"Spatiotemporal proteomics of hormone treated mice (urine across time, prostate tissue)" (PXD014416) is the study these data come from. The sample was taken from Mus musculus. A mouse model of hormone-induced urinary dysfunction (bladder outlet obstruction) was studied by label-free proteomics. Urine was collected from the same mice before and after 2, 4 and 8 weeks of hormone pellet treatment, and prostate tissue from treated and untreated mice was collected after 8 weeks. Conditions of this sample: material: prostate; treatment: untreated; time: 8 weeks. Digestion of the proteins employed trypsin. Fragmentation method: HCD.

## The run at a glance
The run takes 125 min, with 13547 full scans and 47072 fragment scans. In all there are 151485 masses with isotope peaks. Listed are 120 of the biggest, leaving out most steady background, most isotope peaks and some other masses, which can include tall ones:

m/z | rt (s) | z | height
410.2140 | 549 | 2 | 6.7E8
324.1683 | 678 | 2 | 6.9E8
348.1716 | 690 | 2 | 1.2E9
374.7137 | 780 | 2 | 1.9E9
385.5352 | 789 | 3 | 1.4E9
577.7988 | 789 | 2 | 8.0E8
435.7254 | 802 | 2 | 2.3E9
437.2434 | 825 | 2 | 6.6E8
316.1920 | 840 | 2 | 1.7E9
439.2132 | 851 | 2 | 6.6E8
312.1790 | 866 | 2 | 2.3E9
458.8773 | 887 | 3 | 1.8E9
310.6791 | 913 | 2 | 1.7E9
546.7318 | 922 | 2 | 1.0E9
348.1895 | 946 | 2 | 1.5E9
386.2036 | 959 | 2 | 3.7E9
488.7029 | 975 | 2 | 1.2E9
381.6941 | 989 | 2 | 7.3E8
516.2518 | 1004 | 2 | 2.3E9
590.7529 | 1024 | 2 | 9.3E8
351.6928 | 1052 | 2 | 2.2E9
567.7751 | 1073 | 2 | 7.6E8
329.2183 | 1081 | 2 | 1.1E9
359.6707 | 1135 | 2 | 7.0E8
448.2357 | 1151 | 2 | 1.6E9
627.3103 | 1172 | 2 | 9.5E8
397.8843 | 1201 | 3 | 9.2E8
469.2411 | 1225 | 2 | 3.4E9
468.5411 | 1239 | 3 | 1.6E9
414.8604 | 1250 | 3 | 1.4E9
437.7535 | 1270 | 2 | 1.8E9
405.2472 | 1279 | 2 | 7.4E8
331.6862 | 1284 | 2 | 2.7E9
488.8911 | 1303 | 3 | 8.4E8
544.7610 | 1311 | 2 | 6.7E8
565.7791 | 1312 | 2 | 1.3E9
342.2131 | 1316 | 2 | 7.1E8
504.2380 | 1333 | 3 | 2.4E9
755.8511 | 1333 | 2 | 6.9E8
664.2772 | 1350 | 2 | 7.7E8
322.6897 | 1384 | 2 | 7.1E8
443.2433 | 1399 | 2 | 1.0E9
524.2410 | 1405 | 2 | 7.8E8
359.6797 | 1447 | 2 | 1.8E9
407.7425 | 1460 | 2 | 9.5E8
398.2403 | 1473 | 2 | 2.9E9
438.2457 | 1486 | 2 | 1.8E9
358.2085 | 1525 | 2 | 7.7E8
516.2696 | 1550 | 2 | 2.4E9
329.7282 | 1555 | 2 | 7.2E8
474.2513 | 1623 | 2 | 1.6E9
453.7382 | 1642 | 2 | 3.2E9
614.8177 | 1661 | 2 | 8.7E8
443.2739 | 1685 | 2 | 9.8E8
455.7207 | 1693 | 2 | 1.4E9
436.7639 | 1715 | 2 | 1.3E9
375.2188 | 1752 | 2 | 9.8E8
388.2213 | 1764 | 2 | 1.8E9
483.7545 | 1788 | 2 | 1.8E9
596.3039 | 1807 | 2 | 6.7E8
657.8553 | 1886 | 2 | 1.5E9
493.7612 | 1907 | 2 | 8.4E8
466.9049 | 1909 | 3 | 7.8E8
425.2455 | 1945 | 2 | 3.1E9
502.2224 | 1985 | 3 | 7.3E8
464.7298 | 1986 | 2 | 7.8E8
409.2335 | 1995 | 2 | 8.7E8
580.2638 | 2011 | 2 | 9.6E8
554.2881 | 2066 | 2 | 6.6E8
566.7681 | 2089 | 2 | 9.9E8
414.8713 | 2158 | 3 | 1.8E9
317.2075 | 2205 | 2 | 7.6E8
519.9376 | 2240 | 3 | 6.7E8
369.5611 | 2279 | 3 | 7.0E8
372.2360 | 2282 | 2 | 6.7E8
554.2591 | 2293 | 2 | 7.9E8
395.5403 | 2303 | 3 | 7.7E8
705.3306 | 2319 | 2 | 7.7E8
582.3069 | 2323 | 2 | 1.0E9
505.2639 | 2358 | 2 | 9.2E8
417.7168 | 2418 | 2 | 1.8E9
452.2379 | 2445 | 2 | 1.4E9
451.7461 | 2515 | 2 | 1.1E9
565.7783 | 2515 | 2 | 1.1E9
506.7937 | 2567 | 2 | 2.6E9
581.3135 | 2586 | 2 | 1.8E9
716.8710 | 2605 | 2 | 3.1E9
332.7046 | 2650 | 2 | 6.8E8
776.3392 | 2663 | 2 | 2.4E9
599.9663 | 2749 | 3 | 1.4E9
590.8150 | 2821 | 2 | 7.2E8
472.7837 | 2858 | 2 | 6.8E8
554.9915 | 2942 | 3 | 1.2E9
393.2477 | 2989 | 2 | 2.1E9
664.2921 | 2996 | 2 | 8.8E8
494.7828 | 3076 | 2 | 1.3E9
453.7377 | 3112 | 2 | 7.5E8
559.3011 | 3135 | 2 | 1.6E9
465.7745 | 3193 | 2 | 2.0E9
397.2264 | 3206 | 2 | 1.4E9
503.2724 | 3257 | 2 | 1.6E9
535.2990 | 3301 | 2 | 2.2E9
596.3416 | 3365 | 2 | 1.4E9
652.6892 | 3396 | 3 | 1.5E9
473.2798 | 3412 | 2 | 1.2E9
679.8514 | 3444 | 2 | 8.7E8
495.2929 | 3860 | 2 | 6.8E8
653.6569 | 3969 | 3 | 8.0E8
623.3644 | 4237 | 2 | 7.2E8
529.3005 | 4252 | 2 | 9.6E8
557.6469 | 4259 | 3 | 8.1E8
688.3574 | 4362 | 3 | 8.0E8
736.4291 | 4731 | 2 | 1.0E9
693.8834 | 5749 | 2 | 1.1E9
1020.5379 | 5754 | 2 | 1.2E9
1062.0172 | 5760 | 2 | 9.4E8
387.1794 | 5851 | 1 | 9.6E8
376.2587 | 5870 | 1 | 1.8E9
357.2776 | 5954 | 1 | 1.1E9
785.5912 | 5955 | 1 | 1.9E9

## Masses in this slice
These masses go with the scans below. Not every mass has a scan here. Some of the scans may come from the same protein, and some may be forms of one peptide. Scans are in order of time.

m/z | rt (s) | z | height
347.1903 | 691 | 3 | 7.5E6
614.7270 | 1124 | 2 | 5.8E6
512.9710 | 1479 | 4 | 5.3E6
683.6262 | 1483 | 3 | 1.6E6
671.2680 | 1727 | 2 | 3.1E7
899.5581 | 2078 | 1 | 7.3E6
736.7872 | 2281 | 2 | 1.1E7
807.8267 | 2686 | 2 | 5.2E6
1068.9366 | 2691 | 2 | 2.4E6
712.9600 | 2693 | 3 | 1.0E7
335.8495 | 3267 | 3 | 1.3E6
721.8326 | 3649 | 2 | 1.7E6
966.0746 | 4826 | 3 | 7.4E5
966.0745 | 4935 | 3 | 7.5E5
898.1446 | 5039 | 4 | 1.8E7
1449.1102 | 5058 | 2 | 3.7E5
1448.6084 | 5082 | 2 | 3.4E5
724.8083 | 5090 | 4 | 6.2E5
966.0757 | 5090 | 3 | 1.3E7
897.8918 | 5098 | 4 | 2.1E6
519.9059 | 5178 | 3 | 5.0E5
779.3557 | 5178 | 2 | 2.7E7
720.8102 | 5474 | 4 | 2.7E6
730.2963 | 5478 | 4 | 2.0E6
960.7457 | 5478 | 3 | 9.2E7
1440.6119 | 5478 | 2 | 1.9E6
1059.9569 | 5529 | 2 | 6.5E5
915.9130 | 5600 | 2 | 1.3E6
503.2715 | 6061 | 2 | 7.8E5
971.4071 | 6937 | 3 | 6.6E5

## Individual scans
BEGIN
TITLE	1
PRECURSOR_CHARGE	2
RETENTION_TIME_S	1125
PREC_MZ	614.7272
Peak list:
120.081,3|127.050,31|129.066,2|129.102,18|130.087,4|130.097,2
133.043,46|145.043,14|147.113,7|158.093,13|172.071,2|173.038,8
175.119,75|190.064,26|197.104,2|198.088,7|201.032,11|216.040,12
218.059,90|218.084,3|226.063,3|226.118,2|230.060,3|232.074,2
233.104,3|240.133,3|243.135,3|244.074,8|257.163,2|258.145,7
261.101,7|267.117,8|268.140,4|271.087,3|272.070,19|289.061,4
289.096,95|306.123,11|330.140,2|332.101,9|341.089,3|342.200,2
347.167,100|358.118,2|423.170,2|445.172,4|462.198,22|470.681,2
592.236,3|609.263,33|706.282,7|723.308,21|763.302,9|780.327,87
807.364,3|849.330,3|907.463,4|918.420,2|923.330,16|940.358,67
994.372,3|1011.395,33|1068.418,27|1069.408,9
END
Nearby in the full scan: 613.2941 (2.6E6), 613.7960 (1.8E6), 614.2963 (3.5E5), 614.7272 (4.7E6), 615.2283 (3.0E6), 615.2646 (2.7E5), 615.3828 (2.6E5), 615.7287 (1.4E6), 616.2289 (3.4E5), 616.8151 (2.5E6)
Marked peaks: 175.12 is y1; 347.17 is y3; 462.20 is y4; 609.26 is y5; 723.31 is y6; 780.33 is y7; 940.36 is y8; 470.68 is y8++; 1011.40 is y9; 1068.42 is y10; 218.06 is b2; 289.10 is b3; 158.09 is y1-NH3; 330.14 is y3-NH3; 445.17 is y4-NH3; 592.24 is y5-NH3; 706.28 is y6-NH3; 763.30 is y7-NH3; 923.33 is y8-NH3; 994.37 is y9-NH3; 271.09 is b3-H2O; 133.04 is a1; 190.06 is a2; 261.10 is a3; 129.07 is int GA; 172.07 is int GN; 232.07 is int AC(cam); 332.10 is int C(cam)GN; 120.08 is F immonium
Shortlist: {"C(cam)GAC(cam)GNFDGDR": "very high"}

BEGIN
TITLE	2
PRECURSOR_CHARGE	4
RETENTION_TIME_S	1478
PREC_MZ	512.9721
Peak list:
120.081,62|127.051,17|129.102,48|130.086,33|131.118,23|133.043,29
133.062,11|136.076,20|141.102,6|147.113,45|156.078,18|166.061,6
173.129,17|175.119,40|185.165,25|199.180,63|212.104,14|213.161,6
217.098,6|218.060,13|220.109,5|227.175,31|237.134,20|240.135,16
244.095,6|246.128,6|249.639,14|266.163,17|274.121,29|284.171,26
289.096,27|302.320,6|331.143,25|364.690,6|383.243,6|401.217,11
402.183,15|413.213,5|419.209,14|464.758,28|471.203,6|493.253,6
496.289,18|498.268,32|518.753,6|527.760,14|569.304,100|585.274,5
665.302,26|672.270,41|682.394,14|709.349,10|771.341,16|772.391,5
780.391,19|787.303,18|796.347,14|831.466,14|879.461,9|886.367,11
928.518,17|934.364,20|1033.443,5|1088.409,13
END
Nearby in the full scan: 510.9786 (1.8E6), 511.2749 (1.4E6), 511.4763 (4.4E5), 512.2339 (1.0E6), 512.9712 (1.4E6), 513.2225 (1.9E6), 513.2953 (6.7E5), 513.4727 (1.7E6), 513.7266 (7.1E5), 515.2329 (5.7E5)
Marked peaks: 147.11 is y1; 284.17 is y2; 383.24 is y3; 498.27 is y4; 249.64 is y4++; 527.76 is y9++; 585.27 is y10++; 274.12 is b2; 331.14 is b3; 402.18 is b4; 129.10 is y1-H2O; 130.09 is y1-NH3; 266.16 is y2-H2O; 518.75 is y9-H2O++; 246.13 is a2; 289.10 is int C(cam)GA; 120.08 is F immonium; 133.04 is C(cam) immonium
Shortlist: {"LC(cam)GAC(cam)GNFDGDRNNDVHK": "very high"}

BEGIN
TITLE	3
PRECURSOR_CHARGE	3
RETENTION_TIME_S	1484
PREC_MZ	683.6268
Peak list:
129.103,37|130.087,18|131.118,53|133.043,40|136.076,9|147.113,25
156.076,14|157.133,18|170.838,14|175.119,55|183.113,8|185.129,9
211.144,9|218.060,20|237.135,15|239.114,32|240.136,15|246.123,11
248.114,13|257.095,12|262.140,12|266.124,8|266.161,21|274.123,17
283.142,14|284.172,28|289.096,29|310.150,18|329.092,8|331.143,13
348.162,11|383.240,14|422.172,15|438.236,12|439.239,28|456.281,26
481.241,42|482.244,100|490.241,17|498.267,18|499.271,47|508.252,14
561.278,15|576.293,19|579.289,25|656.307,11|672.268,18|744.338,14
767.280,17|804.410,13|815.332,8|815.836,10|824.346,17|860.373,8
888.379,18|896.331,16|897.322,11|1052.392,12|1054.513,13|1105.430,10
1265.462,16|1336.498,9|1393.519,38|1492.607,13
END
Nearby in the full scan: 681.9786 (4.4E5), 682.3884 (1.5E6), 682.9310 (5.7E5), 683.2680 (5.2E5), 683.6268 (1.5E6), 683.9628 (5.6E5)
Same neutral mass as scan 2, in a different charge state and at about the same time. Recurring here: that scan's b2, b3, y1, y2, y3 and y4.
Marked peaks: 147.11 is y1; 284.17 is y2; 383.24 is y3; 498.27 is y4; 744.34 is y13++; 824.35 is y14++; 888.38 is y16++; 274.12 is b2; 331.14 is b3; 1052.39 is b10; 129.10 is y1-H2O; 130.09 is y1-NH3; 266.16 is y2-H2O; 481.24 is y4-NH3; 490.24 is y8-H2O++; 815.84 is y14-NH3++; 289.10 is int C(cam)GA; 133.04 is C(cam) immonium
Shortlist: {"LC(cam)GAC(cam)GNFDGDRNNDVHK": "very high"}

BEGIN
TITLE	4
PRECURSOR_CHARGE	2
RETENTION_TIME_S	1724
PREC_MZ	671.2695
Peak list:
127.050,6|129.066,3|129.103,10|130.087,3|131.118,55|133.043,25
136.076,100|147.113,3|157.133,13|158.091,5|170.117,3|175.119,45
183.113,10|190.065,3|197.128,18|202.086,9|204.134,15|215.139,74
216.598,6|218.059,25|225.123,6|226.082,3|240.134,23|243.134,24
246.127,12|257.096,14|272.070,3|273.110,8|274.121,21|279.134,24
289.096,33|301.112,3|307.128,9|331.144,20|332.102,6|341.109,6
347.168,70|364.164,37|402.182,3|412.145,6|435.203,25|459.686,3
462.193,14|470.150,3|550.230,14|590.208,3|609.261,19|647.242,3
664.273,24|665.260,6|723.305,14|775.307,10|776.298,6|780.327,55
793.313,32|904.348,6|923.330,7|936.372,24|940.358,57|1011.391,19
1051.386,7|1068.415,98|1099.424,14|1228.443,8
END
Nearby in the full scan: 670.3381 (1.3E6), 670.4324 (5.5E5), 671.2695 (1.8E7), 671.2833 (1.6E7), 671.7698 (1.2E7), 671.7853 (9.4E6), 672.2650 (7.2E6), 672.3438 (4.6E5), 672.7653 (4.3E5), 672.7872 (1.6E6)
Compared with scan 1, the neutral mass is about 113.08 Da heavier. Shared peaks include that scan's y3, y4, y5, y6, y7, y8, y9 and y10. Moved by the same mass: that scan's b2 to 331.14 (b3 here), b3 to 402.18 (b4 here).
Marked peaks: 175.12 is y1; 347.17 is y3; 462.19 is y4; 609.26 is y5; 723.31 is y6; 780.33 is y7; 940.36 is y8; 1011.39 is y9; 1068.42 is y10; 1228.44 is y11; 274.12 is b2; 331.14 is b3; 402.18 is b4; 158.09 is y1-NH3; 923.33 is y8-NH3; 1051.39 is y10-NH3; 246.13 is a2; 289.10 is int C(cam)GA; 332.10 is int C(cam)GN; 133.04 is C(cam) immonium
Shortlist: {"LC(cam)GAC(cam)GNFDGDR": "very high"}

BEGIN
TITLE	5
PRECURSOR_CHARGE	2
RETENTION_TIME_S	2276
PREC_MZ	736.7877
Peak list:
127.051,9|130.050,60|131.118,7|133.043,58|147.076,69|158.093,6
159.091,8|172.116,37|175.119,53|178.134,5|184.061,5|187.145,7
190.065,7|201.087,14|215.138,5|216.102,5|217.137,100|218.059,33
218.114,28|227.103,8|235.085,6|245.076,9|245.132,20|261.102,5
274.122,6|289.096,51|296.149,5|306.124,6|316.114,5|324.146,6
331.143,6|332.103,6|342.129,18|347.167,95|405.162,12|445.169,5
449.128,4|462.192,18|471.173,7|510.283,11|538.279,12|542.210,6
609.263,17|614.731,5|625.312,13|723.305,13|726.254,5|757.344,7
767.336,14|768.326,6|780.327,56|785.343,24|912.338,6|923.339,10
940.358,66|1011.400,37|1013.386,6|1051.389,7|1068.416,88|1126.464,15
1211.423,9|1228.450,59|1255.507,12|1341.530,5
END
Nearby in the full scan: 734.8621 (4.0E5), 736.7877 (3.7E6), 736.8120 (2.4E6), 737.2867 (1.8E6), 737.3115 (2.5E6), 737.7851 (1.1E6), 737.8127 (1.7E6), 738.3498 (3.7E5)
Against scan 4, this peptide measures about 131.04 Da heavier. Recurring here: that scan's y1, y3, y5, y6, y7, y8, y10 and y11. Moved by the same mass: scan 4's b2 to 405.16 (b3 here).
Marked peaks: 175.12 is y1; 347.17 is y3; 609.26 is y5; 723.31 is y6; 780.33 is y7; 940.36 is y8; 1068.42 is y10; 1228.45 is y11; 614.73 is y11++; 1341.53 is y12; 245.13 is b2; 405.16 is b3; 158.09 is y1-NH3; 445.17 is y4-NH3; 923.34 is y8-NH3; 1051.39 is y10-NH3; 1211.42 is y11-NH3; 217.14 is a2; 190.07 is int C(cam)G-CO; 218.06 is int C(cam)G; 274.12 is int LC(cam); 289.10 is int C(cam)GA; 331.14 is int LC(cam)G; 332.10 is int C(cam)GN; 449.13 is int C(cam)GAC(cam); 133.04 is C(cam) immonium
Shortlist: {"MLC(cam)GAC(cam)GNFDGDR": "very high"}

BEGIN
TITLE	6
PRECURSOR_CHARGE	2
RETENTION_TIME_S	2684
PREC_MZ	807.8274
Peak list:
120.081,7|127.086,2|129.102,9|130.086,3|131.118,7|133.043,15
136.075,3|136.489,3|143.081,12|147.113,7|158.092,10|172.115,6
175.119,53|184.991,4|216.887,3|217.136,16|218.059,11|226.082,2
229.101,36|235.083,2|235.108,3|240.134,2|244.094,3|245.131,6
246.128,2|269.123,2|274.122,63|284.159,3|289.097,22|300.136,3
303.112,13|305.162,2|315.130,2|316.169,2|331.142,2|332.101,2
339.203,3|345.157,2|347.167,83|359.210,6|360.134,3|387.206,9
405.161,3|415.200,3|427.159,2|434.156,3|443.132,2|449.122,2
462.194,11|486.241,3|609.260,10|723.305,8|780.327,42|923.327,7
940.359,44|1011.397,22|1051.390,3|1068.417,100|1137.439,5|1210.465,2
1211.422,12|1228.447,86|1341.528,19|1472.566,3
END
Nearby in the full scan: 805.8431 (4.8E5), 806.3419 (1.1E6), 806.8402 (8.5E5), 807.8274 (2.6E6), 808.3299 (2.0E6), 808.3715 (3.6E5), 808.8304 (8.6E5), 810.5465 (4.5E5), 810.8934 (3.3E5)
Relative to scan 5, this peptide measures about 142.08 Da heavier. Recurring here: that scan's y3, y5, y6, y7, y8, y10, y11 and y12. Moved by the same mass: scan 5's b2 to 387.21 (b4 here).
Marked peaks: 175.12 is y1; 347.17 is y3; 462.19 is y4; 609.26 is y5; 723.31 is y6; 780.33 is y7; 940.36 is y8; 1011.40 is y9; 1068.42 is y10; 1228.45 is y11; 1341.53 is y12; 1472.57 is y13; 143.08 is b2; 274.12 is b3; 387.21 is b4; 158.09 is y1-NH3; 923.33 is y8-NH3; 1051.39 is y10-NH3; 1211.42 is y11-NH3; 246.13 is a3; 359.21 is a4; 217.14 is int ML-CO; 218.06 is int C(cam)G; 245.13 is int ML; 289.10 is int C(cam)GA; 316.17 is int AML; 331.14 is int LC(cam)G; 332.10 is int C(cam)GN; 405.16 is int MLC(cam); 120.08 is F immonium; 133.04 is C(cam) immonium
Shortlist: {"AAMLC(cam)GAC(cam)GNFDGDR": "very high"}

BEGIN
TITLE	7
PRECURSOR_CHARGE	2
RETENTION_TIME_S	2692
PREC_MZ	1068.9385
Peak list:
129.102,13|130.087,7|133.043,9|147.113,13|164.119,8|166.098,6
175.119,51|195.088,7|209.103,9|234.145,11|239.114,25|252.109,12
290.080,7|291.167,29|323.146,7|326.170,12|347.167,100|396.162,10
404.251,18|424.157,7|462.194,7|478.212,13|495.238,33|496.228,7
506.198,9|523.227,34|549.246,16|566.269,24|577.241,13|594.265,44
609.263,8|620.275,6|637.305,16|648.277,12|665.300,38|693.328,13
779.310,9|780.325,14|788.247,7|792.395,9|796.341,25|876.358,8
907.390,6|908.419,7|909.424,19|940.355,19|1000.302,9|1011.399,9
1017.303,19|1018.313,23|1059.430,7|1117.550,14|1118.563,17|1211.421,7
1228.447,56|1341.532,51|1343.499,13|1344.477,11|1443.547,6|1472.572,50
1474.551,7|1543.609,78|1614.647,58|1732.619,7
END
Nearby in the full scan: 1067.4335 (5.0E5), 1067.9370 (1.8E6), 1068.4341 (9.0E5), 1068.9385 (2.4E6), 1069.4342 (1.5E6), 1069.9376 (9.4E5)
Compared with scan 6, this peptide measures about 522.22 Da heavier. The peaks in common include scan 6's y4, y5, y7, y8, y9, y11, y12 and y13. Shifted by that mass: that scan's b2 to 665.30 (b7 here), b3 to 796.34 (b8 here), b4 to 909.42 (b9 here).
Marked peaks: 175.12 is y1; 347.17 is y3; 462.19 is y4; 609.26 is y5; 780.33 is y7; 940.36 is y8; 1011.40 is y9; 1228.45 is y11; 1341.53 is y12; 1472.57 is y13; 1543.61 is y14; 1614.65 is y15; 876.36 is y16++; 523.23 is b5; 594.27 is b6; 665.30 is b7; 796.34 is b8; 909.42 is b9; 1211.42 is y11-NH3; 506.20 is b5-NH3; 577.24 is b6-NH3; 648.28 is b7-NH3; 779.31 is b8-NH3; 129.10 is a2; 566.27 is a6; 637.31 is a7; 209.10 is int HA; 252.11 is int NH; 323.15 is int NHA; 424.16 is int GDNH; 133.04 is C(cam) immonium
Shortlist: {"VGDNHAAMLC(cam)GAC(cam)GNFDGDR": "very high"}

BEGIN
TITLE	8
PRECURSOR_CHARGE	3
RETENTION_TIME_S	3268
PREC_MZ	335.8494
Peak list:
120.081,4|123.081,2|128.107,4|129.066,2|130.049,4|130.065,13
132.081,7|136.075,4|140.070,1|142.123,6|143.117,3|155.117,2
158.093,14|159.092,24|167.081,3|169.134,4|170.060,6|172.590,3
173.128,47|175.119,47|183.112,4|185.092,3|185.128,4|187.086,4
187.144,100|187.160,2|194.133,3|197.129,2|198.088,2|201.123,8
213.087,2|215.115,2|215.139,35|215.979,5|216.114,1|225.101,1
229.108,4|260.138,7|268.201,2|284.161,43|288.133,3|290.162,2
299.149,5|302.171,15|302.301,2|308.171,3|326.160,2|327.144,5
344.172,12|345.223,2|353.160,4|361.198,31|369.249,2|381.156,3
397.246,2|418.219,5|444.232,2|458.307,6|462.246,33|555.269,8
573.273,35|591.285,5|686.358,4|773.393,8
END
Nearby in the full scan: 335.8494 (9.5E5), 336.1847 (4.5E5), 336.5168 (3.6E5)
Marked peaks: 175.12 is y1; 361.20 is y2; 462.25 is y3; 591.29 is y4; 215.14 is b2; 302.17 is b3; 158.09 is y1-NH3; 344.17 is y2-NH3; 172.59 is y2-NH3++; 444.23 is y3-H2O; 573.27 is y4-H2O; 686.36 is y5-H2O; 773.39 is y6-H2O; 197.13 is b2-H2O; 284.16 is b3-H2O; 397.25 is b4-H2O; 187.14 is a2; 173.13 is int IS-CO; 183.11 is int IS-H2O; 201.12 is int IS; 260.14 is int TW-CO; 288.13 is int TW; 159.09 is W immonium
Shortlist: {"TISIETWR": "very high"}

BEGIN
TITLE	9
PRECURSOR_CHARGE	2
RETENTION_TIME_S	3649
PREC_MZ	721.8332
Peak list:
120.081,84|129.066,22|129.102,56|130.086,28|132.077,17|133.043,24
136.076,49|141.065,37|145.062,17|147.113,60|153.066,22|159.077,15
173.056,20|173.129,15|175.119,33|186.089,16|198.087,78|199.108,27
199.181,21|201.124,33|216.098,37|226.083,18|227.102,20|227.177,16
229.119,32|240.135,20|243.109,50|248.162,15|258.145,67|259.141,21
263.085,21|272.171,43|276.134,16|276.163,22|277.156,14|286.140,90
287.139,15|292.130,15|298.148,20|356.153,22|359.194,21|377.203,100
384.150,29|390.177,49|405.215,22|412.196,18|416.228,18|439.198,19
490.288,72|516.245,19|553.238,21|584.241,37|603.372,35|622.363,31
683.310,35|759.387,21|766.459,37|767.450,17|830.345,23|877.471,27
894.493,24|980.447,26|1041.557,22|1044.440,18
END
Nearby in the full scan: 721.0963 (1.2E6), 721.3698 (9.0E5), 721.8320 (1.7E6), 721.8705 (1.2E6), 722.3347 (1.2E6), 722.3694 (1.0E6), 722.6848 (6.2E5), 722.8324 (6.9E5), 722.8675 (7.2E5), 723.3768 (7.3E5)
Marked peaks: 298.15 is y3; 412.20 is y4; 584.24 is y6; 683.31 is y7; 830.35 is y8; 1044.44 is y10; 173.06 is b2; 286.14 is b3; 980.45 is y10-CH4SO; 145.06 is a2; 258.15 is a3
Shortlist: {"DGLLDVM(ox)VGDNHAA": "very high"}

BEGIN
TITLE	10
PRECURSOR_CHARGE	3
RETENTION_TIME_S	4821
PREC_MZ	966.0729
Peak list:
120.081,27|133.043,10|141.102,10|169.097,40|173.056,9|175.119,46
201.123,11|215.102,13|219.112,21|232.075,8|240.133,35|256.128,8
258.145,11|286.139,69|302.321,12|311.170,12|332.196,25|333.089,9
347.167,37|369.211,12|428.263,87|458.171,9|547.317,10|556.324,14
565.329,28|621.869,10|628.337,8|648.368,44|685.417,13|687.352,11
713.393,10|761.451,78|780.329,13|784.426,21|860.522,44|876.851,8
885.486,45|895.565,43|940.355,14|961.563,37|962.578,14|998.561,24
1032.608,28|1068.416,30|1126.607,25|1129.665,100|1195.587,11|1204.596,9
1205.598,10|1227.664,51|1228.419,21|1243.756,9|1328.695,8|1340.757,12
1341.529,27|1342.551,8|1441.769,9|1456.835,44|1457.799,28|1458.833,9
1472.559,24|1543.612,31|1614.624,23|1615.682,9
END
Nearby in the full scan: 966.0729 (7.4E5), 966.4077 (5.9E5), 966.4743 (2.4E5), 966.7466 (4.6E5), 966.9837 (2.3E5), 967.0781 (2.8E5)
Against scan 7, the neutral mass is about 759.33 Da heavier. Shared peaks include scan 7's y1, y3, y7, y8, y12, y13 and y14.
Marked peaks: 175.12 is y1; 347.17 is y3; 780.33 is y7; 940.36 is y8; 1068.42 is y10; 1341.53 is y12; 1472.56 is y13; 1543.61 is y14; 173.06 is b2; 286.14 is b3; 258.15 is a3; 120.08 is F immonium; 133.04 is C(cam) immonium
Shortlist: {"DGLLDVM(ox)VGDNHAAMLC(cam)GAC(cam)GNFDGDR": "high"}
Looks chimeric with: AC(cam)GDSTLTQITAGLDPVGR [z=2] - 232.08 is b2; 428.26 is y4; 713.39 is y7; 784.43 is y8; 998.56 is y10; 1227.66 is y12; 1340.76 is y13

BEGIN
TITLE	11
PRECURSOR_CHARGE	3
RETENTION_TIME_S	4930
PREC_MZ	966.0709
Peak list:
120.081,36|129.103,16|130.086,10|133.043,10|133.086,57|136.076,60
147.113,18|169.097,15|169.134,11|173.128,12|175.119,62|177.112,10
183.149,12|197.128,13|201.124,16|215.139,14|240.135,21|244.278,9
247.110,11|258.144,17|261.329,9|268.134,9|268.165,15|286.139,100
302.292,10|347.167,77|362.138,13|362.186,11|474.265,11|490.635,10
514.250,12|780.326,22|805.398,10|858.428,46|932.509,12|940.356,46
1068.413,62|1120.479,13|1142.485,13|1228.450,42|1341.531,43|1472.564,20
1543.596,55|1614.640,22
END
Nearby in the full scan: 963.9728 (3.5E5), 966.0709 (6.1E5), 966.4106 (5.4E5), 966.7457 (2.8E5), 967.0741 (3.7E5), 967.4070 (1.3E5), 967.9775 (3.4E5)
Same precursor as scan 10, but 2 min later. The peaks in common include that scan's y1, y3, y7, y8, y10, y12, y13 and y14.
Marked peaks: 175.12 is y1; 347.17 is y3; 780.33 is y7; 940.36 is y8; 1068.41 is y10; 1228.45 is y11; 1341.53 is y12; 1472.56 is y13; 1543.60 is y14; 1614.64 is y15; 286.14 is b3; 514.25 is b5; 258.14 is a3; 247.11 is int VM(ox); 362.14 is int DVM(ox); 120.08 is F immonium; 133.04 is C(cam) immonium
Shortlist: {"DGLLDVM(ox)VGDNHAAMLC(cam)GAC(cam)GNFDGDR": "high"}

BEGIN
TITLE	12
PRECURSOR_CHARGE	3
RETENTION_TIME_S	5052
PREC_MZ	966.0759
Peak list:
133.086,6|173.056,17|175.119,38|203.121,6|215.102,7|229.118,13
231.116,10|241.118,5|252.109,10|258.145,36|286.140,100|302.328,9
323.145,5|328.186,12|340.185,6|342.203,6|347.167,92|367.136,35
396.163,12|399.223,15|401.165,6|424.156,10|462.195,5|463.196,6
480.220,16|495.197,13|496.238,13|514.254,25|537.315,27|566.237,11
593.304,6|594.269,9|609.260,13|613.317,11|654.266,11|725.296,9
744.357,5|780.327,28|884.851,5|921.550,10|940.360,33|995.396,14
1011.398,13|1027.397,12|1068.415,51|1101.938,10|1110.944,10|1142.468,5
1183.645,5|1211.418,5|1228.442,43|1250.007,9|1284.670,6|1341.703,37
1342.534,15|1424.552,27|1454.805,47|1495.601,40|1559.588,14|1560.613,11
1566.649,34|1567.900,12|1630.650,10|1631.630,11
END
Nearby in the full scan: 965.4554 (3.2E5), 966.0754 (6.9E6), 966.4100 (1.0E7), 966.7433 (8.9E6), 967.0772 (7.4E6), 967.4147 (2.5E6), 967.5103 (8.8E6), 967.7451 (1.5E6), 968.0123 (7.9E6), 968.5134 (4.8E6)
Same precursor as scan 10, but 4 min later. A modification may sit on another residue here, which would move the fragments between the two sites. Recurring here: scan 10's b2, b3, y1, y3, y7, y8 and y10.
Marked peaks: 175.12 is y1; 347.17 is y3; 462.20 is y4; 609.26 is y5; 780.33 is y7; 940.36 is y8; 1011.40 is y9; 1068.42 is y10; 1228.44 is y11; 1559.59 is y14; 1630.65 is y15; 1027.40 is y19++; 1142.47 is y21++; 173.06 is b2; 286.14 is b3; 399.22 is b4; 514.25 is b5; 613.32 is b6; 744.36 is b7; 1211.42 is y11-NH3; 1495.60 is y14-CH4SO; 1566.65 is y15-CH4SO; 995.40 is y19-CH4SO++; 496.24 is b5-H2O; 258.15 is a3; 203.12 is int VM-CO; 215.10 is int DV; 229.12 is int LD; 231.12 is int VM; 252.11 is int NH; 323.15 is int NHA; 328.19 is int LDV; 342.20 is int LLD; 367.14 is int DNH; 424.16 is int GDNH
Shortlist: {"DGLLDVMVGDNHAAM(ox)LC(cam)GAC(cam)GNFDGDR": "very high"}

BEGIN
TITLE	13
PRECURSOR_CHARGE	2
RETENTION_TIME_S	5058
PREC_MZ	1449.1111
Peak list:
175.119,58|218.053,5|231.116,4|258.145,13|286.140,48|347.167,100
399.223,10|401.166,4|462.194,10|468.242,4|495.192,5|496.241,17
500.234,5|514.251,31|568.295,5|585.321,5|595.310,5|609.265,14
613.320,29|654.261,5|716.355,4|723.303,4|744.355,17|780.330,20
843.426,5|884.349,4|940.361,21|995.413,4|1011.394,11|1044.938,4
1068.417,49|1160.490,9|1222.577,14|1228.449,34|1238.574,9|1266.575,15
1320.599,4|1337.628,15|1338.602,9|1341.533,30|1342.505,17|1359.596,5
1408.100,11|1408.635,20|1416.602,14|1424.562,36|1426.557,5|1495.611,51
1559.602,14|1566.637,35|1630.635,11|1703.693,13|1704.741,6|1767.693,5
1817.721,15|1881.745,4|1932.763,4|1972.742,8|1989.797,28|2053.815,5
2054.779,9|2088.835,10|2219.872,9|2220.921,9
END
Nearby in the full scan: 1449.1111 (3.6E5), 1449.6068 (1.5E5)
Marked peaks: 175.12 is y1; 347.17 is y3; 462.19 is y4; 609.27 is y5; 723.30 is y6; 780.33 is y7; 940.36 is y8; 1011.39 is y9; 1068.42 is y10; 1228.45 is y11; 1341.53 is y12; 1559.60 is y14; 1630.64 is y15; 1767.69 is y16; 884.35 is y16++; 1881.75 is y17; 2053.82 is y19; 286.14 is b3; 399.22 is b4; 514.25 is b5; 613.32 is b6; 744.36 is b7; 843.43 is b8; 1266.58 is b12; 1337.63 is b13; 1408.64 is b14; 1424.56 is y13-CH4SO; 1495.61 is y14-CH4SO; 1566.64 is y15-CH4SO; 1703.69 is y16-CH4SO; 1932.76 is y18-CH4SO; 1989.80 is y19-CH4SO; 496.24 is b5-H2O; 595.31 is b6-H2O; 1320.60 is b13-NH3; 258.15 is a3; 585.32 is a6; 1416.60 is parent-CH4SO++; 231.12 is int VM
Shortlist: {"DGLLDVMVGDNHAAM(ox)LC(cam)GAC(cam)GNFDGDR with an M+1 precursor": "very high"}

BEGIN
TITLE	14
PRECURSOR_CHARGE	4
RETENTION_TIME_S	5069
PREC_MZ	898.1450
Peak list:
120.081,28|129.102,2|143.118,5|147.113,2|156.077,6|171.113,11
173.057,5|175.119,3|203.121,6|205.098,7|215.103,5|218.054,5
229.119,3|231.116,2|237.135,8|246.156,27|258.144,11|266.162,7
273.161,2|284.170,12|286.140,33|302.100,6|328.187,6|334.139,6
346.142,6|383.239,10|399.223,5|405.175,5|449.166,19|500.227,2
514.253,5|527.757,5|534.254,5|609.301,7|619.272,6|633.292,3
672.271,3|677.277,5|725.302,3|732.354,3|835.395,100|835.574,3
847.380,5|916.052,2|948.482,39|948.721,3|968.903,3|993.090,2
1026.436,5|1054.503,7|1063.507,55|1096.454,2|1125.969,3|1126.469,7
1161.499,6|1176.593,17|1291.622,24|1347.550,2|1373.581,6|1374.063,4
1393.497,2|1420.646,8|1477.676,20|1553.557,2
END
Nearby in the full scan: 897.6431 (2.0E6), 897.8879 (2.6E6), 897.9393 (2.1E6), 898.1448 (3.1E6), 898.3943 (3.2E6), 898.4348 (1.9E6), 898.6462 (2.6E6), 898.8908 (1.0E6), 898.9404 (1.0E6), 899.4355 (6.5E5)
Marked peaks: 147.11 is y1; 284.17 is y2; 383.24 is y3; 1054.50 is y9; 527.76 is y9++; 1125.97 is y20++; 1161.50 is y21++; 948.72 is y26+++; 173.06 is b2; 286.14 is b3; 399.22 is b4; 514.25 is b5; 129.10 is y1-H2O; 266.16 is y2-H2O; 258.14 is a3; 328.19 is int LDV; 346.14 is int DVM; 120.08 is F immonium; 1126.47 is y20++ isotope
Shortlist: {"DGLLDVMVGDNHAAMLC(cam)GAC(cam)GNFDGDRNNDVHK with an M+2 precursor": "moderate", "DGLLDVMVGDN(deam)HAAMLC(cam)GAC(cam)GNFDGDRNNDVHK with an M+1 precursor": "very low"}
Deamidation and a 13C precursor both add about 1 Da.

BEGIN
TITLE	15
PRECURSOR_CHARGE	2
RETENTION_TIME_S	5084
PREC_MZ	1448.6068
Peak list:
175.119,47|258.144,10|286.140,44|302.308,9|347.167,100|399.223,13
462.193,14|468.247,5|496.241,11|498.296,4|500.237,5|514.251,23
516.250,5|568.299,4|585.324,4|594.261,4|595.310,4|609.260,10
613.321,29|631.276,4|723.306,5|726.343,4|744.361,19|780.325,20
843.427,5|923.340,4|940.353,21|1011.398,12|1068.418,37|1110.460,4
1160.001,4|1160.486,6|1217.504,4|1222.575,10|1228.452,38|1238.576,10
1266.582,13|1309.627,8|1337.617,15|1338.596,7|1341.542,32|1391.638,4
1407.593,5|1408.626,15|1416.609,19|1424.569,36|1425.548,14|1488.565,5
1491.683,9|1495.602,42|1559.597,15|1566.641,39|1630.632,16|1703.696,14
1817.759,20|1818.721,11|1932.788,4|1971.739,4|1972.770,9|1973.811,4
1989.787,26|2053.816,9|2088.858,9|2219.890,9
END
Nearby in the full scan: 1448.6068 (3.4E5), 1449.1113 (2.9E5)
The same neutral mass as scan 10, in a different charge state, but 4 min later. A modification may sit on another residue here, which would move the fragments between the two sites. The peaks in common include scan 10's b3, y1, y3, y7, y8, y10 and y12.
Marked peaks: 175.12 is y1; 347.17 is y3; 462.19 is y4; 609.26 is y5; 723.31 is y6; 780.33 is y7; 940.35 is y8; 1011.40 is y9; 1068.42 is y10; 1228.45 is y11; 1341.54 is y12; 1488.57 is y13; 1559.60 is y14; 1630.63 is y15; 2053.82 is y19; 286.14 is b3; 399.22 is b4; 514.25 is b5; 613.32 is b6; 744.36 is b7; 843.43 is b8; 1266.58 is b12; 1337.62 is b13; 923.34 is y8-NH3; 1424.57 is y13-CH4SO; 1495.60 is y14-CH4SO; 1566.64 is y15-CH4SO; 1703.70 is y16-CH4SO; 1989.79 is y19-CH4SO; 2088.86 is y20-CH4SO; 2219.89 is y21-CH4SO; 496.24 is b5-H2O; 595.31 is b6-H2O; 726.34 is b7-H2O; 1391.64 is b14-NH3; 1491.68 is b15-CH4SO; 258.14 is a3; 585.32 is a6; 1238.58 is a12; 1309.63 is a13; 1416.61 is parent-CH4SO++
Shortlist: {"DGLLDVMVGDNHAAM(ox)LC(cam)GAC(cam)GNFDGDR": "very high"}

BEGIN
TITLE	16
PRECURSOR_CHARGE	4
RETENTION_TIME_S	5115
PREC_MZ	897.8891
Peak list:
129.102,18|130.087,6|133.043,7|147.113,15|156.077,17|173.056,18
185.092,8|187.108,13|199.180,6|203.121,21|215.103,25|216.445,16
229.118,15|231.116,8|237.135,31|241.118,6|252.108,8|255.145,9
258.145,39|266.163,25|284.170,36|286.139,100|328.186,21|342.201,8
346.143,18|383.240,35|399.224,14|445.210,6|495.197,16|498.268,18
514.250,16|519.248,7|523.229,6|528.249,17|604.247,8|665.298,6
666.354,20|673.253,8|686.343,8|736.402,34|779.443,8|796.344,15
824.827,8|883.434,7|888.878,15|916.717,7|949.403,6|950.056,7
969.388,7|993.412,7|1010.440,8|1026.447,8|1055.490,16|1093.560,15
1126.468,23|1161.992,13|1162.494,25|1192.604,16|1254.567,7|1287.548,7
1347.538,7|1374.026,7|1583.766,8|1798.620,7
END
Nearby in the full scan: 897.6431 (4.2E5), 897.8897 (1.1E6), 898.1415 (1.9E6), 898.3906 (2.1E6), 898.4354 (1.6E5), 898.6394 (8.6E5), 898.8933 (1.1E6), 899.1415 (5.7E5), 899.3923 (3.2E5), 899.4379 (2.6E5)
Compared with scan 2, this peptide measures about 1539.67 Da heavier. The peaks in common include scan 2's y1, y2, y3 and y4.
Marked peaks: 147.11 is y1; 284.17 is y2; 383.24 is y3; 498.27 is y4; 883.43 is y7; 1055.49 is y9; 528.25 is y9++; 888.88 is y16++; 1126.47 is y20++; 1161.99 is y21++; 1287.55 is y23++; 173.06 is b2; 286.14 is b3; 399.22 is b4; 514.25 is b5; 129.10 is y1-H2O; 130.09 is y1-NH3; 266.16 is y2-H2O; 519.25 is y9-H2O++; 258.15 is a3; 187.11 is int DV-CO; 203.12 is int VM-CO; 215.10 is int DV; 229.12 is int LD; 231.12 is int VM; 237.14 is int VH; 252.11 is int NH; 328.19 is int LDV; 342.20 is int LLD; 346.14 is int DVM; 445.21 is int DVMV; 133.04 is C(cam) immonium; 1162.49 is y21++ isotope
Shortlist: {"DGLLDVMVGDNHAAMLC(cam)GAC(cam)GNFDGDRNN(deam)DVHK": "moderate", "DGLLDVMVGDNHAAMLC(cam)GAC(cam)GNFDGDRN(deam)NDVHK": "very low"}
The fragments leave the site open.

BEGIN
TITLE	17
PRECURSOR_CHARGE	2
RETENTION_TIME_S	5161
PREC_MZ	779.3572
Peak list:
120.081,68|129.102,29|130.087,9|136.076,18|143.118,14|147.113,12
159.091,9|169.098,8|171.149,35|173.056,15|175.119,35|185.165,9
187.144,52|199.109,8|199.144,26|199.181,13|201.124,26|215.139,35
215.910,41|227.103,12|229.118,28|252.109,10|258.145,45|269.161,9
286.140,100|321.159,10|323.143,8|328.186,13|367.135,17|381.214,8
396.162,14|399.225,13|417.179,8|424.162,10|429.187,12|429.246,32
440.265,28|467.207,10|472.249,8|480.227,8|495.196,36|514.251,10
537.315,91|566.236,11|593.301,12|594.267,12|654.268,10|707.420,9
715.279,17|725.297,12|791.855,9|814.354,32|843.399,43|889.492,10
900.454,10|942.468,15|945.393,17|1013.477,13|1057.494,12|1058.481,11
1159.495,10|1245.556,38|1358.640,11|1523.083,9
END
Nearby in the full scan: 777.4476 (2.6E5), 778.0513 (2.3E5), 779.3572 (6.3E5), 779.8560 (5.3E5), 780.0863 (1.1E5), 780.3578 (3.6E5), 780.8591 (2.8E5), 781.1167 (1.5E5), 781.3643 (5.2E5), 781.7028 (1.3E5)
Against scan 9, the neutral mass is about 115.05 Da heavier. The peaks in common include scan 9's b2 and b3. Shifted by that mass: that scan's y8 to 945.39 (y9 here), y10 to 1159.50 (y11 here).
Marked peaks: 429.19 is y4; 715.28 is y7; 814.35 is y8; 945.39 is y9; 1159.50 is y11; 173.06 is b2; 286.14 is b3; 399.23 is b4; 514.25 is b5; 900.45 is b9; 381.21 is b4-H2O; 258.15 is a3; 328.19 is int LDV; 367.14 is int DNH
Shortlist: {"DGLLDVMVGDNHAAM": "very high"}

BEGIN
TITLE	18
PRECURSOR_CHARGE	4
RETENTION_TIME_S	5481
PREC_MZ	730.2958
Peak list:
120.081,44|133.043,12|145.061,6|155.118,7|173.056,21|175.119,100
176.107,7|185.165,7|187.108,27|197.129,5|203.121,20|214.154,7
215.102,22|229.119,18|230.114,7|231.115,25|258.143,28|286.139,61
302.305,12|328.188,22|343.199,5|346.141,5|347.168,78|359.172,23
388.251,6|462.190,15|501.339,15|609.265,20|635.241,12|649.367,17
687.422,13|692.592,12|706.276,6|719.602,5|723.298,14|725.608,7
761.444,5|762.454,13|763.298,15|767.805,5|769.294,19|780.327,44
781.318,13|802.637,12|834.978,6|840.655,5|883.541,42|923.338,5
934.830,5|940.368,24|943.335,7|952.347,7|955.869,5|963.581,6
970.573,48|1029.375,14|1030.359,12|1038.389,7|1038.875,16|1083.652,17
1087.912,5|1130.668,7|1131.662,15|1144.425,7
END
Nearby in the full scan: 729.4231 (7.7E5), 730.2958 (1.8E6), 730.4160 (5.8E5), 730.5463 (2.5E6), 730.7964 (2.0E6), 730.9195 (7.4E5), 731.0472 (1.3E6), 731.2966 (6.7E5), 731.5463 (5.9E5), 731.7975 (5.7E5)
Marked peaks: no assignments
Shortlist: no reliable match

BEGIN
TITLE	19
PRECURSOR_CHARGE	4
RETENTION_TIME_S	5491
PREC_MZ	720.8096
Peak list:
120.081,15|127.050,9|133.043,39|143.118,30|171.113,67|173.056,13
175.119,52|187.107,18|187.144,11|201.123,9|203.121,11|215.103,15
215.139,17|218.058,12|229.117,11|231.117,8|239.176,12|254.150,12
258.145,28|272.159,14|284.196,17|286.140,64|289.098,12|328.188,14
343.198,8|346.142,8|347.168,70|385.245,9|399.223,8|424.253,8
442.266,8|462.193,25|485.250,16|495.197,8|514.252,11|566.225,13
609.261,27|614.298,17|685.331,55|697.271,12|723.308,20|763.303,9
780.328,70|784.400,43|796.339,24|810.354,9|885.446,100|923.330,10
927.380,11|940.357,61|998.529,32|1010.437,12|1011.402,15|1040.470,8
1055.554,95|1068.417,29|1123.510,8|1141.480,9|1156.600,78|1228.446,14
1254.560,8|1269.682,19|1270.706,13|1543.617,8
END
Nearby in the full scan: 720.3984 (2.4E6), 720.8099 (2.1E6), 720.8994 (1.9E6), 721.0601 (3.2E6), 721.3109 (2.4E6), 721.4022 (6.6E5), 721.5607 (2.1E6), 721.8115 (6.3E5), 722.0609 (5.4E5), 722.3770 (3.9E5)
Compared with scan 11, this peptide measures about 15.98 Da lighter. The peaks in common include that scan's b5, y1, y3, y7, y8, y10, y11 and y14.
Marked peaks: 175.12 is y1; 347.17 is y3; 462.19 is y4; 609.26 is y5; 723.31 is y6; 780.33 is y7; 940.36 is y8; 1011.40 is y9; 1068.42 is y10; 1228.45 is y11; 1543.62 is y14; 173.06 is b2; 286.14 is b3; 399.22 is b4; 514.25 is b5; 763.30 is y7-NH3; 923.33 is y8-NH3; 258.15 is a3; 289.10 is int C(cam)GA; 328.19 is int LDV; 346.14 is int DVM; 120.08 is F immonium; 133.04 is C(cam) immonium
Shortlist: {"DGLLDVMVGDNHAAMLC(cam)GAC(cam)GNFDGDR": "very high"}
Looks chimeric with: VALTGLTVAEYFR [z=2] - 171.11 is b2; 284.20 is b3; 385.25 is b4; 442.27 is b5; 485.25 is y3; 685.33 is y5; 784.40 is y6; 885.45 is y7; 998.53 is y8; 1055.55 is y9; 1156.60 is y10; 1269.68 is y11

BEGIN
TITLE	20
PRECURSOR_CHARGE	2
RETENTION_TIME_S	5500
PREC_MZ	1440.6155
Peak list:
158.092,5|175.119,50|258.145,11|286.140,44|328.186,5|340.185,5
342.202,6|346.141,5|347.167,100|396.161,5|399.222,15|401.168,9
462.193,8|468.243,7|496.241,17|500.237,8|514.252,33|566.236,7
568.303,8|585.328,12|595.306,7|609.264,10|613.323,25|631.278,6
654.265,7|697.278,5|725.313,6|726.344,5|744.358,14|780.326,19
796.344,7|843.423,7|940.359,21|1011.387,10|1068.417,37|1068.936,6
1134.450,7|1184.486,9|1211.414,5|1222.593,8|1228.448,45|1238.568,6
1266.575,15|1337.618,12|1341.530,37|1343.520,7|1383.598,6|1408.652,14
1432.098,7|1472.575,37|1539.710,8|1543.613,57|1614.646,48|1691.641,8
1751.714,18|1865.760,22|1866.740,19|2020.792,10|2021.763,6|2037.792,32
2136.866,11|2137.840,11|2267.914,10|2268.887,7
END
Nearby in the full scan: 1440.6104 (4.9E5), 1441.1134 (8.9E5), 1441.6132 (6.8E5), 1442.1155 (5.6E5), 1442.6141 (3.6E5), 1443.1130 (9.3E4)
The same neutral mass as scan 19, in a different charge state and at about the same time. The peaks in common include scan 19's y4, y5, y7, y8, y9, y10, y11 and y14.
Marked peaks: 175.12 is y1; 347.17 is y3; 462.19 is y4; 609.26 is y5; 780.33 is y7; 940.36 is y8; 1011.39 is y9; 1068.42 is y10; 1228.45 is y11; 1341.53 is y12; 1472.58 is y13; 1543.61 is y14; 1614.65 is y15; 1751.71 is y16; 1865.76 is y17; 2037.79 is y19; 2136.87 is y20; 1068.94 is y20++; 2267.91 is y21; 1134.45 is y21++; 286.14 is b3; 399.22 is b4; 514.25 is b5; 613.32 is b6; 744.36 is b7; 843.42 is b8; 1266.58 is b12; 1337.62 is b13; 1408.65 is b14; 1539.71 is b15; 158.09 is y1-NH3; 1211.41 is y11-NH3; 2020.79 is y19-NH3; 496.24 is b5-H2O; 595.31 is b6-H2O; 726.34 is b7-H2O; 258.15 is a3; 585.33 is a6; 1432.10 is parent-NH3++; 328.19 is int LDV; 342.20 is int LLD; 346.14 is int DVM
Shortlist: {"DGLLDVMVGDNHAAMLC(cam)GAC(cam)GNFDGDR": "very high"}

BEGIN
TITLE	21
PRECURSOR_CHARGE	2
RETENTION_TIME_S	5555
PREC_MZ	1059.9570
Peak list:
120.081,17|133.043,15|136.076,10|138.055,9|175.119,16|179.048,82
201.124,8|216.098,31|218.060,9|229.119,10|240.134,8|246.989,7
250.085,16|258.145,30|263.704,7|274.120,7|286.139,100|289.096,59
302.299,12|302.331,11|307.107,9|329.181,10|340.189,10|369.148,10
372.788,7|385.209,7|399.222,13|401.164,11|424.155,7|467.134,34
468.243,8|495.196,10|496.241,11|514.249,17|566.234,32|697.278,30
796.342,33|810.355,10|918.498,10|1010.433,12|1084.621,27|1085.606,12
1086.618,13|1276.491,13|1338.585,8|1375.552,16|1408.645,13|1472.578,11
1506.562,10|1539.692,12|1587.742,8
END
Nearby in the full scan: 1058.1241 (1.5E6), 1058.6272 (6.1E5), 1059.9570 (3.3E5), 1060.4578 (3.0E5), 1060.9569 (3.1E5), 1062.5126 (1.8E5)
Relative to scan 17, this peptide measures about 561.20 Da heavier. Recurring here: that scan's b3, b4 and b5. Shifted by that mass: that scan's y7 to 1276.49 (y12 here), y8 to 1375.55 (y13 here).
Marked peaks: 179.05 is y1; 250.09 is y2; 307.11 is y3; 467.13 is y4; 1276.49 is y12; 1375.55 is y13; 286.14 is b3; 399.22 is b4; 514.25 is b5; 1408.65 is b14; 1539.69 is b15; 289.10 is y3-H2O; 496.24 is b5-H2O; 258.15 is a3; 201.12 is int LD-CO; 218.06 is int C(cam)G; 229.12 is int LD; 274.12 is int LC(cam); 424.16 is int GDNH; 133.04 is C(cam) immonium
Shortlist: {"DGLLDVMVGDNHAAMLC(cam)GAC(cam)": "very high"}

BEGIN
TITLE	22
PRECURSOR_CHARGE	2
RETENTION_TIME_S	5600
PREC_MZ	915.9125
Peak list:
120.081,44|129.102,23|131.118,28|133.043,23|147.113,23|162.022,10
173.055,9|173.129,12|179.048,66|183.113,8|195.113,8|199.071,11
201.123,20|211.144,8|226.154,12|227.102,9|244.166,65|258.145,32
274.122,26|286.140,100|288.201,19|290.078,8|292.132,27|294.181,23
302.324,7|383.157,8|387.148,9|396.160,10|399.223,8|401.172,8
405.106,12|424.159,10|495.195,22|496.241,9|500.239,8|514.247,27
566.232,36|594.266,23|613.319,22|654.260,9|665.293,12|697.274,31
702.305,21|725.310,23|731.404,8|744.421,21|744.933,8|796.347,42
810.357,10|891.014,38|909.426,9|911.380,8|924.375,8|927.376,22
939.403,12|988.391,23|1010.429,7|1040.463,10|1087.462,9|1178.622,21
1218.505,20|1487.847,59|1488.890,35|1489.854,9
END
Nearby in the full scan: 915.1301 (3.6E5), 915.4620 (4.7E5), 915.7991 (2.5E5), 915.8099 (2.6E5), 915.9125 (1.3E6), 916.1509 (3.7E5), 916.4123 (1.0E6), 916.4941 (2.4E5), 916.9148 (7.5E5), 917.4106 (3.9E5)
Relative to scan 17, the neutral mass is about 273.11 Da heavier. The peaks in common include that scan's b2, b3, b4 and b5. Shifted by that mass: scan 17's y4 to 702.31 (y6 here), y7 to 988.39 (y9 here), y8 to 1087.46 (y10 here), y9 to 1218.51 (y11 here).
Marked peaks: 179.05 is y1; 292.13 is y2; 702.31 is y6; 988.39 is y9; 1087.46 is y10; 1218.51 is y11; 173.06 is b2; 286.14 is b3; 399.22 is b4; 514.25 is b5; 613.32 is b6; 274.12 is y2-H2O; 496.24 is b5-H2O; 258.15 is a3; 424.16 is int GDNH; 133.04 is C(cam) immonium
Shortlist: {"DGLLDVMVGDNHAAMLC(cam)": "very high"}

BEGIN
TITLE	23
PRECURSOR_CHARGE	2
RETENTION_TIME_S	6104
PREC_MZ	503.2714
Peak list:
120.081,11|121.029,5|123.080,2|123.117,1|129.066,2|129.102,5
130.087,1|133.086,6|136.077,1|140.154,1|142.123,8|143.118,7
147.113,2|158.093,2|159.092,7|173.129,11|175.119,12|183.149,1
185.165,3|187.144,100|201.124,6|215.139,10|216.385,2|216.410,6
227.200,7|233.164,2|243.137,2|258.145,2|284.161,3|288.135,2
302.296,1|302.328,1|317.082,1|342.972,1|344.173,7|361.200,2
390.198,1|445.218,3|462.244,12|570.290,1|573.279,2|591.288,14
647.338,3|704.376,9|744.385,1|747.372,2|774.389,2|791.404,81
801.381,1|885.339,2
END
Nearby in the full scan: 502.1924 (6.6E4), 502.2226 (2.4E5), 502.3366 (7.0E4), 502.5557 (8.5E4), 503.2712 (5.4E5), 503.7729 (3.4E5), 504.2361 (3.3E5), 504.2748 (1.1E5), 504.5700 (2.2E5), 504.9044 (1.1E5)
The same neutral mass as scan 8, in a different charge state, but 47 min later. The peaks in common include scan 8's b2, y1, y2, y3 and y4.
Marked peaks: 175.12 is y1; 361.20 is y2; 462.24 is y3; 591.29 is y4; 704.38 is y5; 791.40 is y6; 215.14 is b2; 158.09 is y1-NH3; 344.17 is y2-NH3; 445.22 is y3-NH3; 573.28 is y4-H2O; 284.16 is b3-H2O; 187.14 is a2; 173.13 is int IS-CO; 201.12 is int IS; 288.14 is int TW; 159.09 is W immonium
Shortlist: {"TISIETWR": "very high"}

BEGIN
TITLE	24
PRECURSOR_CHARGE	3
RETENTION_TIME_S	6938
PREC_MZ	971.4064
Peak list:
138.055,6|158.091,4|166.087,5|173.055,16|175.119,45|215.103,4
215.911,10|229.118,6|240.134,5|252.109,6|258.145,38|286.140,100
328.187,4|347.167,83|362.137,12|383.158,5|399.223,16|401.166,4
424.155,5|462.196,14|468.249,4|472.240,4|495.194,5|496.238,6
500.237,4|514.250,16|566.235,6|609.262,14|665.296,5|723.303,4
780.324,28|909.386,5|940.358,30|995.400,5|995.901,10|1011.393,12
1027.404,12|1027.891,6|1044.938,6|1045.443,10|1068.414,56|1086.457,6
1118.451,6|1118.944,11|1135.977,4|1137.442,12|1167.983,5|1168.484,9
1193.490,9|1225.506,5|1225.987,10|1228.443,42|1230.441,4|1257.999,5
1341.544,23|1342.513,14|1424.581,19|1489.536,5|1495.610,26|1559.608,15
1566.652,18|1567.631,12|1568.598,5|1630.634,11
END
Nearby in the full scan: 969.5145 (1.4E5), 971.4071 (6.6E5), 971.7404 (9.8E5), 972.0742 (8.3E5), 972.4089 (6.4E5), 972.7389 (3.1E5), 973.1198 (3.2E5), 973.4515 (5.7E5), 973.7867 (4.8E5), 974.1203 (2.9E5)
Compared with scan 12, this peptide measures about 15.99 Da heavier. The peaks in common include that scan's y7, y8, y9, y10, y11, y14, y15 and y19++.
Marked peaks: 175.12 is y1; 347.17 is y3; 462.20 is y4; 609.26 is y5; 723.30 is y6; 780.32 is y7; 940.36 is y8; 1011.39 is y9; 1068.41 is y10; 1228.44 is y11; 1341.54 is y12; 1559.61 is y14; 1630.63 is y15; 1027.40 is y19++; 173.06 is b2; 286.14 is b3; 399.22 is b4; 514.25 is b5; 158.09 is y1-NH3; 1495.61 is y14-CH4SO; 995.40 is y19-CH4SO++; 496.24 is b5-H2O; 1086.46 is b21-H2O++; 258.15 is a3; 215.10 is int DV; 229.12 is int LD; 252.11 is int NH; 328.19 is int LDV; 362.14 is int DVM(ox); 424.16 is int GDNH; 995.90 is y19-CH4SO++ isotope
Shortlist: {"DGLLDVM(ox)VGDNHAAM(ox)LC(cam)GAC(cam)GNFDGDR": "very high"}

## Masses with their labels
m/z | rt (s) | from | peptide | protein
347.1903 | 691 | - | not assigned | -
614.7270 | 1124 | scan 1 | C(cam)GAC(cam)GNFDGDR | Fcgbpl1
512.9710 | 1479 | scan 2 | LC(cam)GAC(cam)GNFDGDRNNDVHK | Fcgbpl1
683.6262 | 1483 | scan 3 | LC(cam)GAC(cam)GNFDGDRNNDVHK | Fcgbpl1
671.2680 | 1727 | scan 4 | LC(cam)GAC(cam)GNFDGDR | Fcgbpl1
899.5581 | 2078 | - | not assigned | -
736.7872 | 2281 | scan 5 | MLC(cam)GAC(cam)GNFDGDR | Fcgbpl1
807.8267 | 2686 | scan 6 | AAMLC(cam)GAC(cam)GNFDGDR | Fcgbpl1
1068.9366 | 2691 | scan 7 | VGDNHAAMLC(cam)GAC(cam)GNFDGDR | Fcgbpl1
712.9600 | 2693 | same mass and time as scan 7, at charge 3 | VGDNHAAMLC(cam)GAC(cam)GNFDGDR | Fcgbpl1
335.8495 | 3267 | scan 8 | TISIETWR | Fcgbpl1
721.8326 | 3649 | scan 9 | DGLLDVM(ox)VGDNHAA | Fcgbpl1
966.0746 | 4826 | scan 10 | DGLLDVM(ox)VGDNHAAMLC(cam)GAC(cam)GNFDGDR | Fcgbpl1
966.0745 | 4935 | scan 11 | DGLLDVM(ox)VGDNHAAMLC(cam)GAC(cam)GNFDGDR | Fcgbpl1
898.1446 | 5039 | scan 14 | DGLLDVMVGDNHAAMLC(cam)GAC(cam)GNFDGDRNNDVHK with an M+2 precursor (uncertain) | Fcgbpl1
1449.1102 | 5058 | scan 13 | DGLLDVMVGDNHAAM(ox)LC(cam)GAC(cam)GNFDGDR with an M+1 precursor | Fcgbpl1
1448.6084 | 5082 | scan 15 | DGLLDVMVGDNHAAM(ox)LC(cam)GAC(cam)GNFDGDR | Fcgbpl1
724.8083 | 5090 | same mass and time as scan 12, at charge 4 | DGLLDVMVGDNHAAM(ox)LC(cam)GAC(cam)GNFDGDR | Fcgbpl1
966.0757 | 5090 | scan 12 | DGLLDVMVGDNHAAM(ox)LC(cam)GAC(cam)GNFDGDR | Fcgbpl1
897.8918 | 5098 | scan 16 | DGLLDVMVGDNHAAMLC(cam)GAC(cam)GNFDGDRNN(deam)DVHK (site uncertain) | Fcgbpl1
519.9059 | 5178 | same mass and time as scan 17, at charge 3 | DGLLDVMVGDNHAAM | Fcgbpl1
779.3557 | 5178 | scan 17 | DGLLDVMVGDNHAAM | Fcgbpl1
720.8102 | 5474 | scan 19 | DGLLDVMVGDNHAAMLC(cam)GAC(cam)GNFDGDR | Fcgbpl1
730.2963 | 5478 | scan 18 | not assigned | -
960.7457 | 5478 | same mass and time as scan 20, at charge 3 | DGLLDVMVGDNHAAMLC(cam)GAC(cam)GNFDGDR | Fcgbpl1
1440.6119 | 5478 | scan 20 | DGLLDVMVGDNHAAMLC(cam)GAC(cam)GNFDGDR | Fcgbpl1
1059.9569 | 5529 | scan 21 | DGLLDVMVGDNHAAMLC(cam)GAC(cam) | Fcgbpl1
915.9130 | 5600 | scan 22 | DGLLDVMVGDNHAAMLC(cam) | Fcgbpl1
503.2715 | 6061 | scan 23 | TISIETWR | Fcgbpl1
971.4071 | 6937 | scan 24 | DGLLDVM(ox)VGDNHAAM(ox)LC(cam)GAC(cam)GNFDGDR | Fcgbpl1

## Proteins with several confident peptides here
- Scans 1, 2, 3, 4, 5, 6, 7, 8, 9, 10, 11, 12, 13, 14, 15, 16, 17, 19, 20, 21, 22, 23 and 24: 13 peptides of Mucin-2 (Fcgbpl1, E9PVG8). These scans cover residues 2529-2561 and 2565-2572 of its 2581 residues.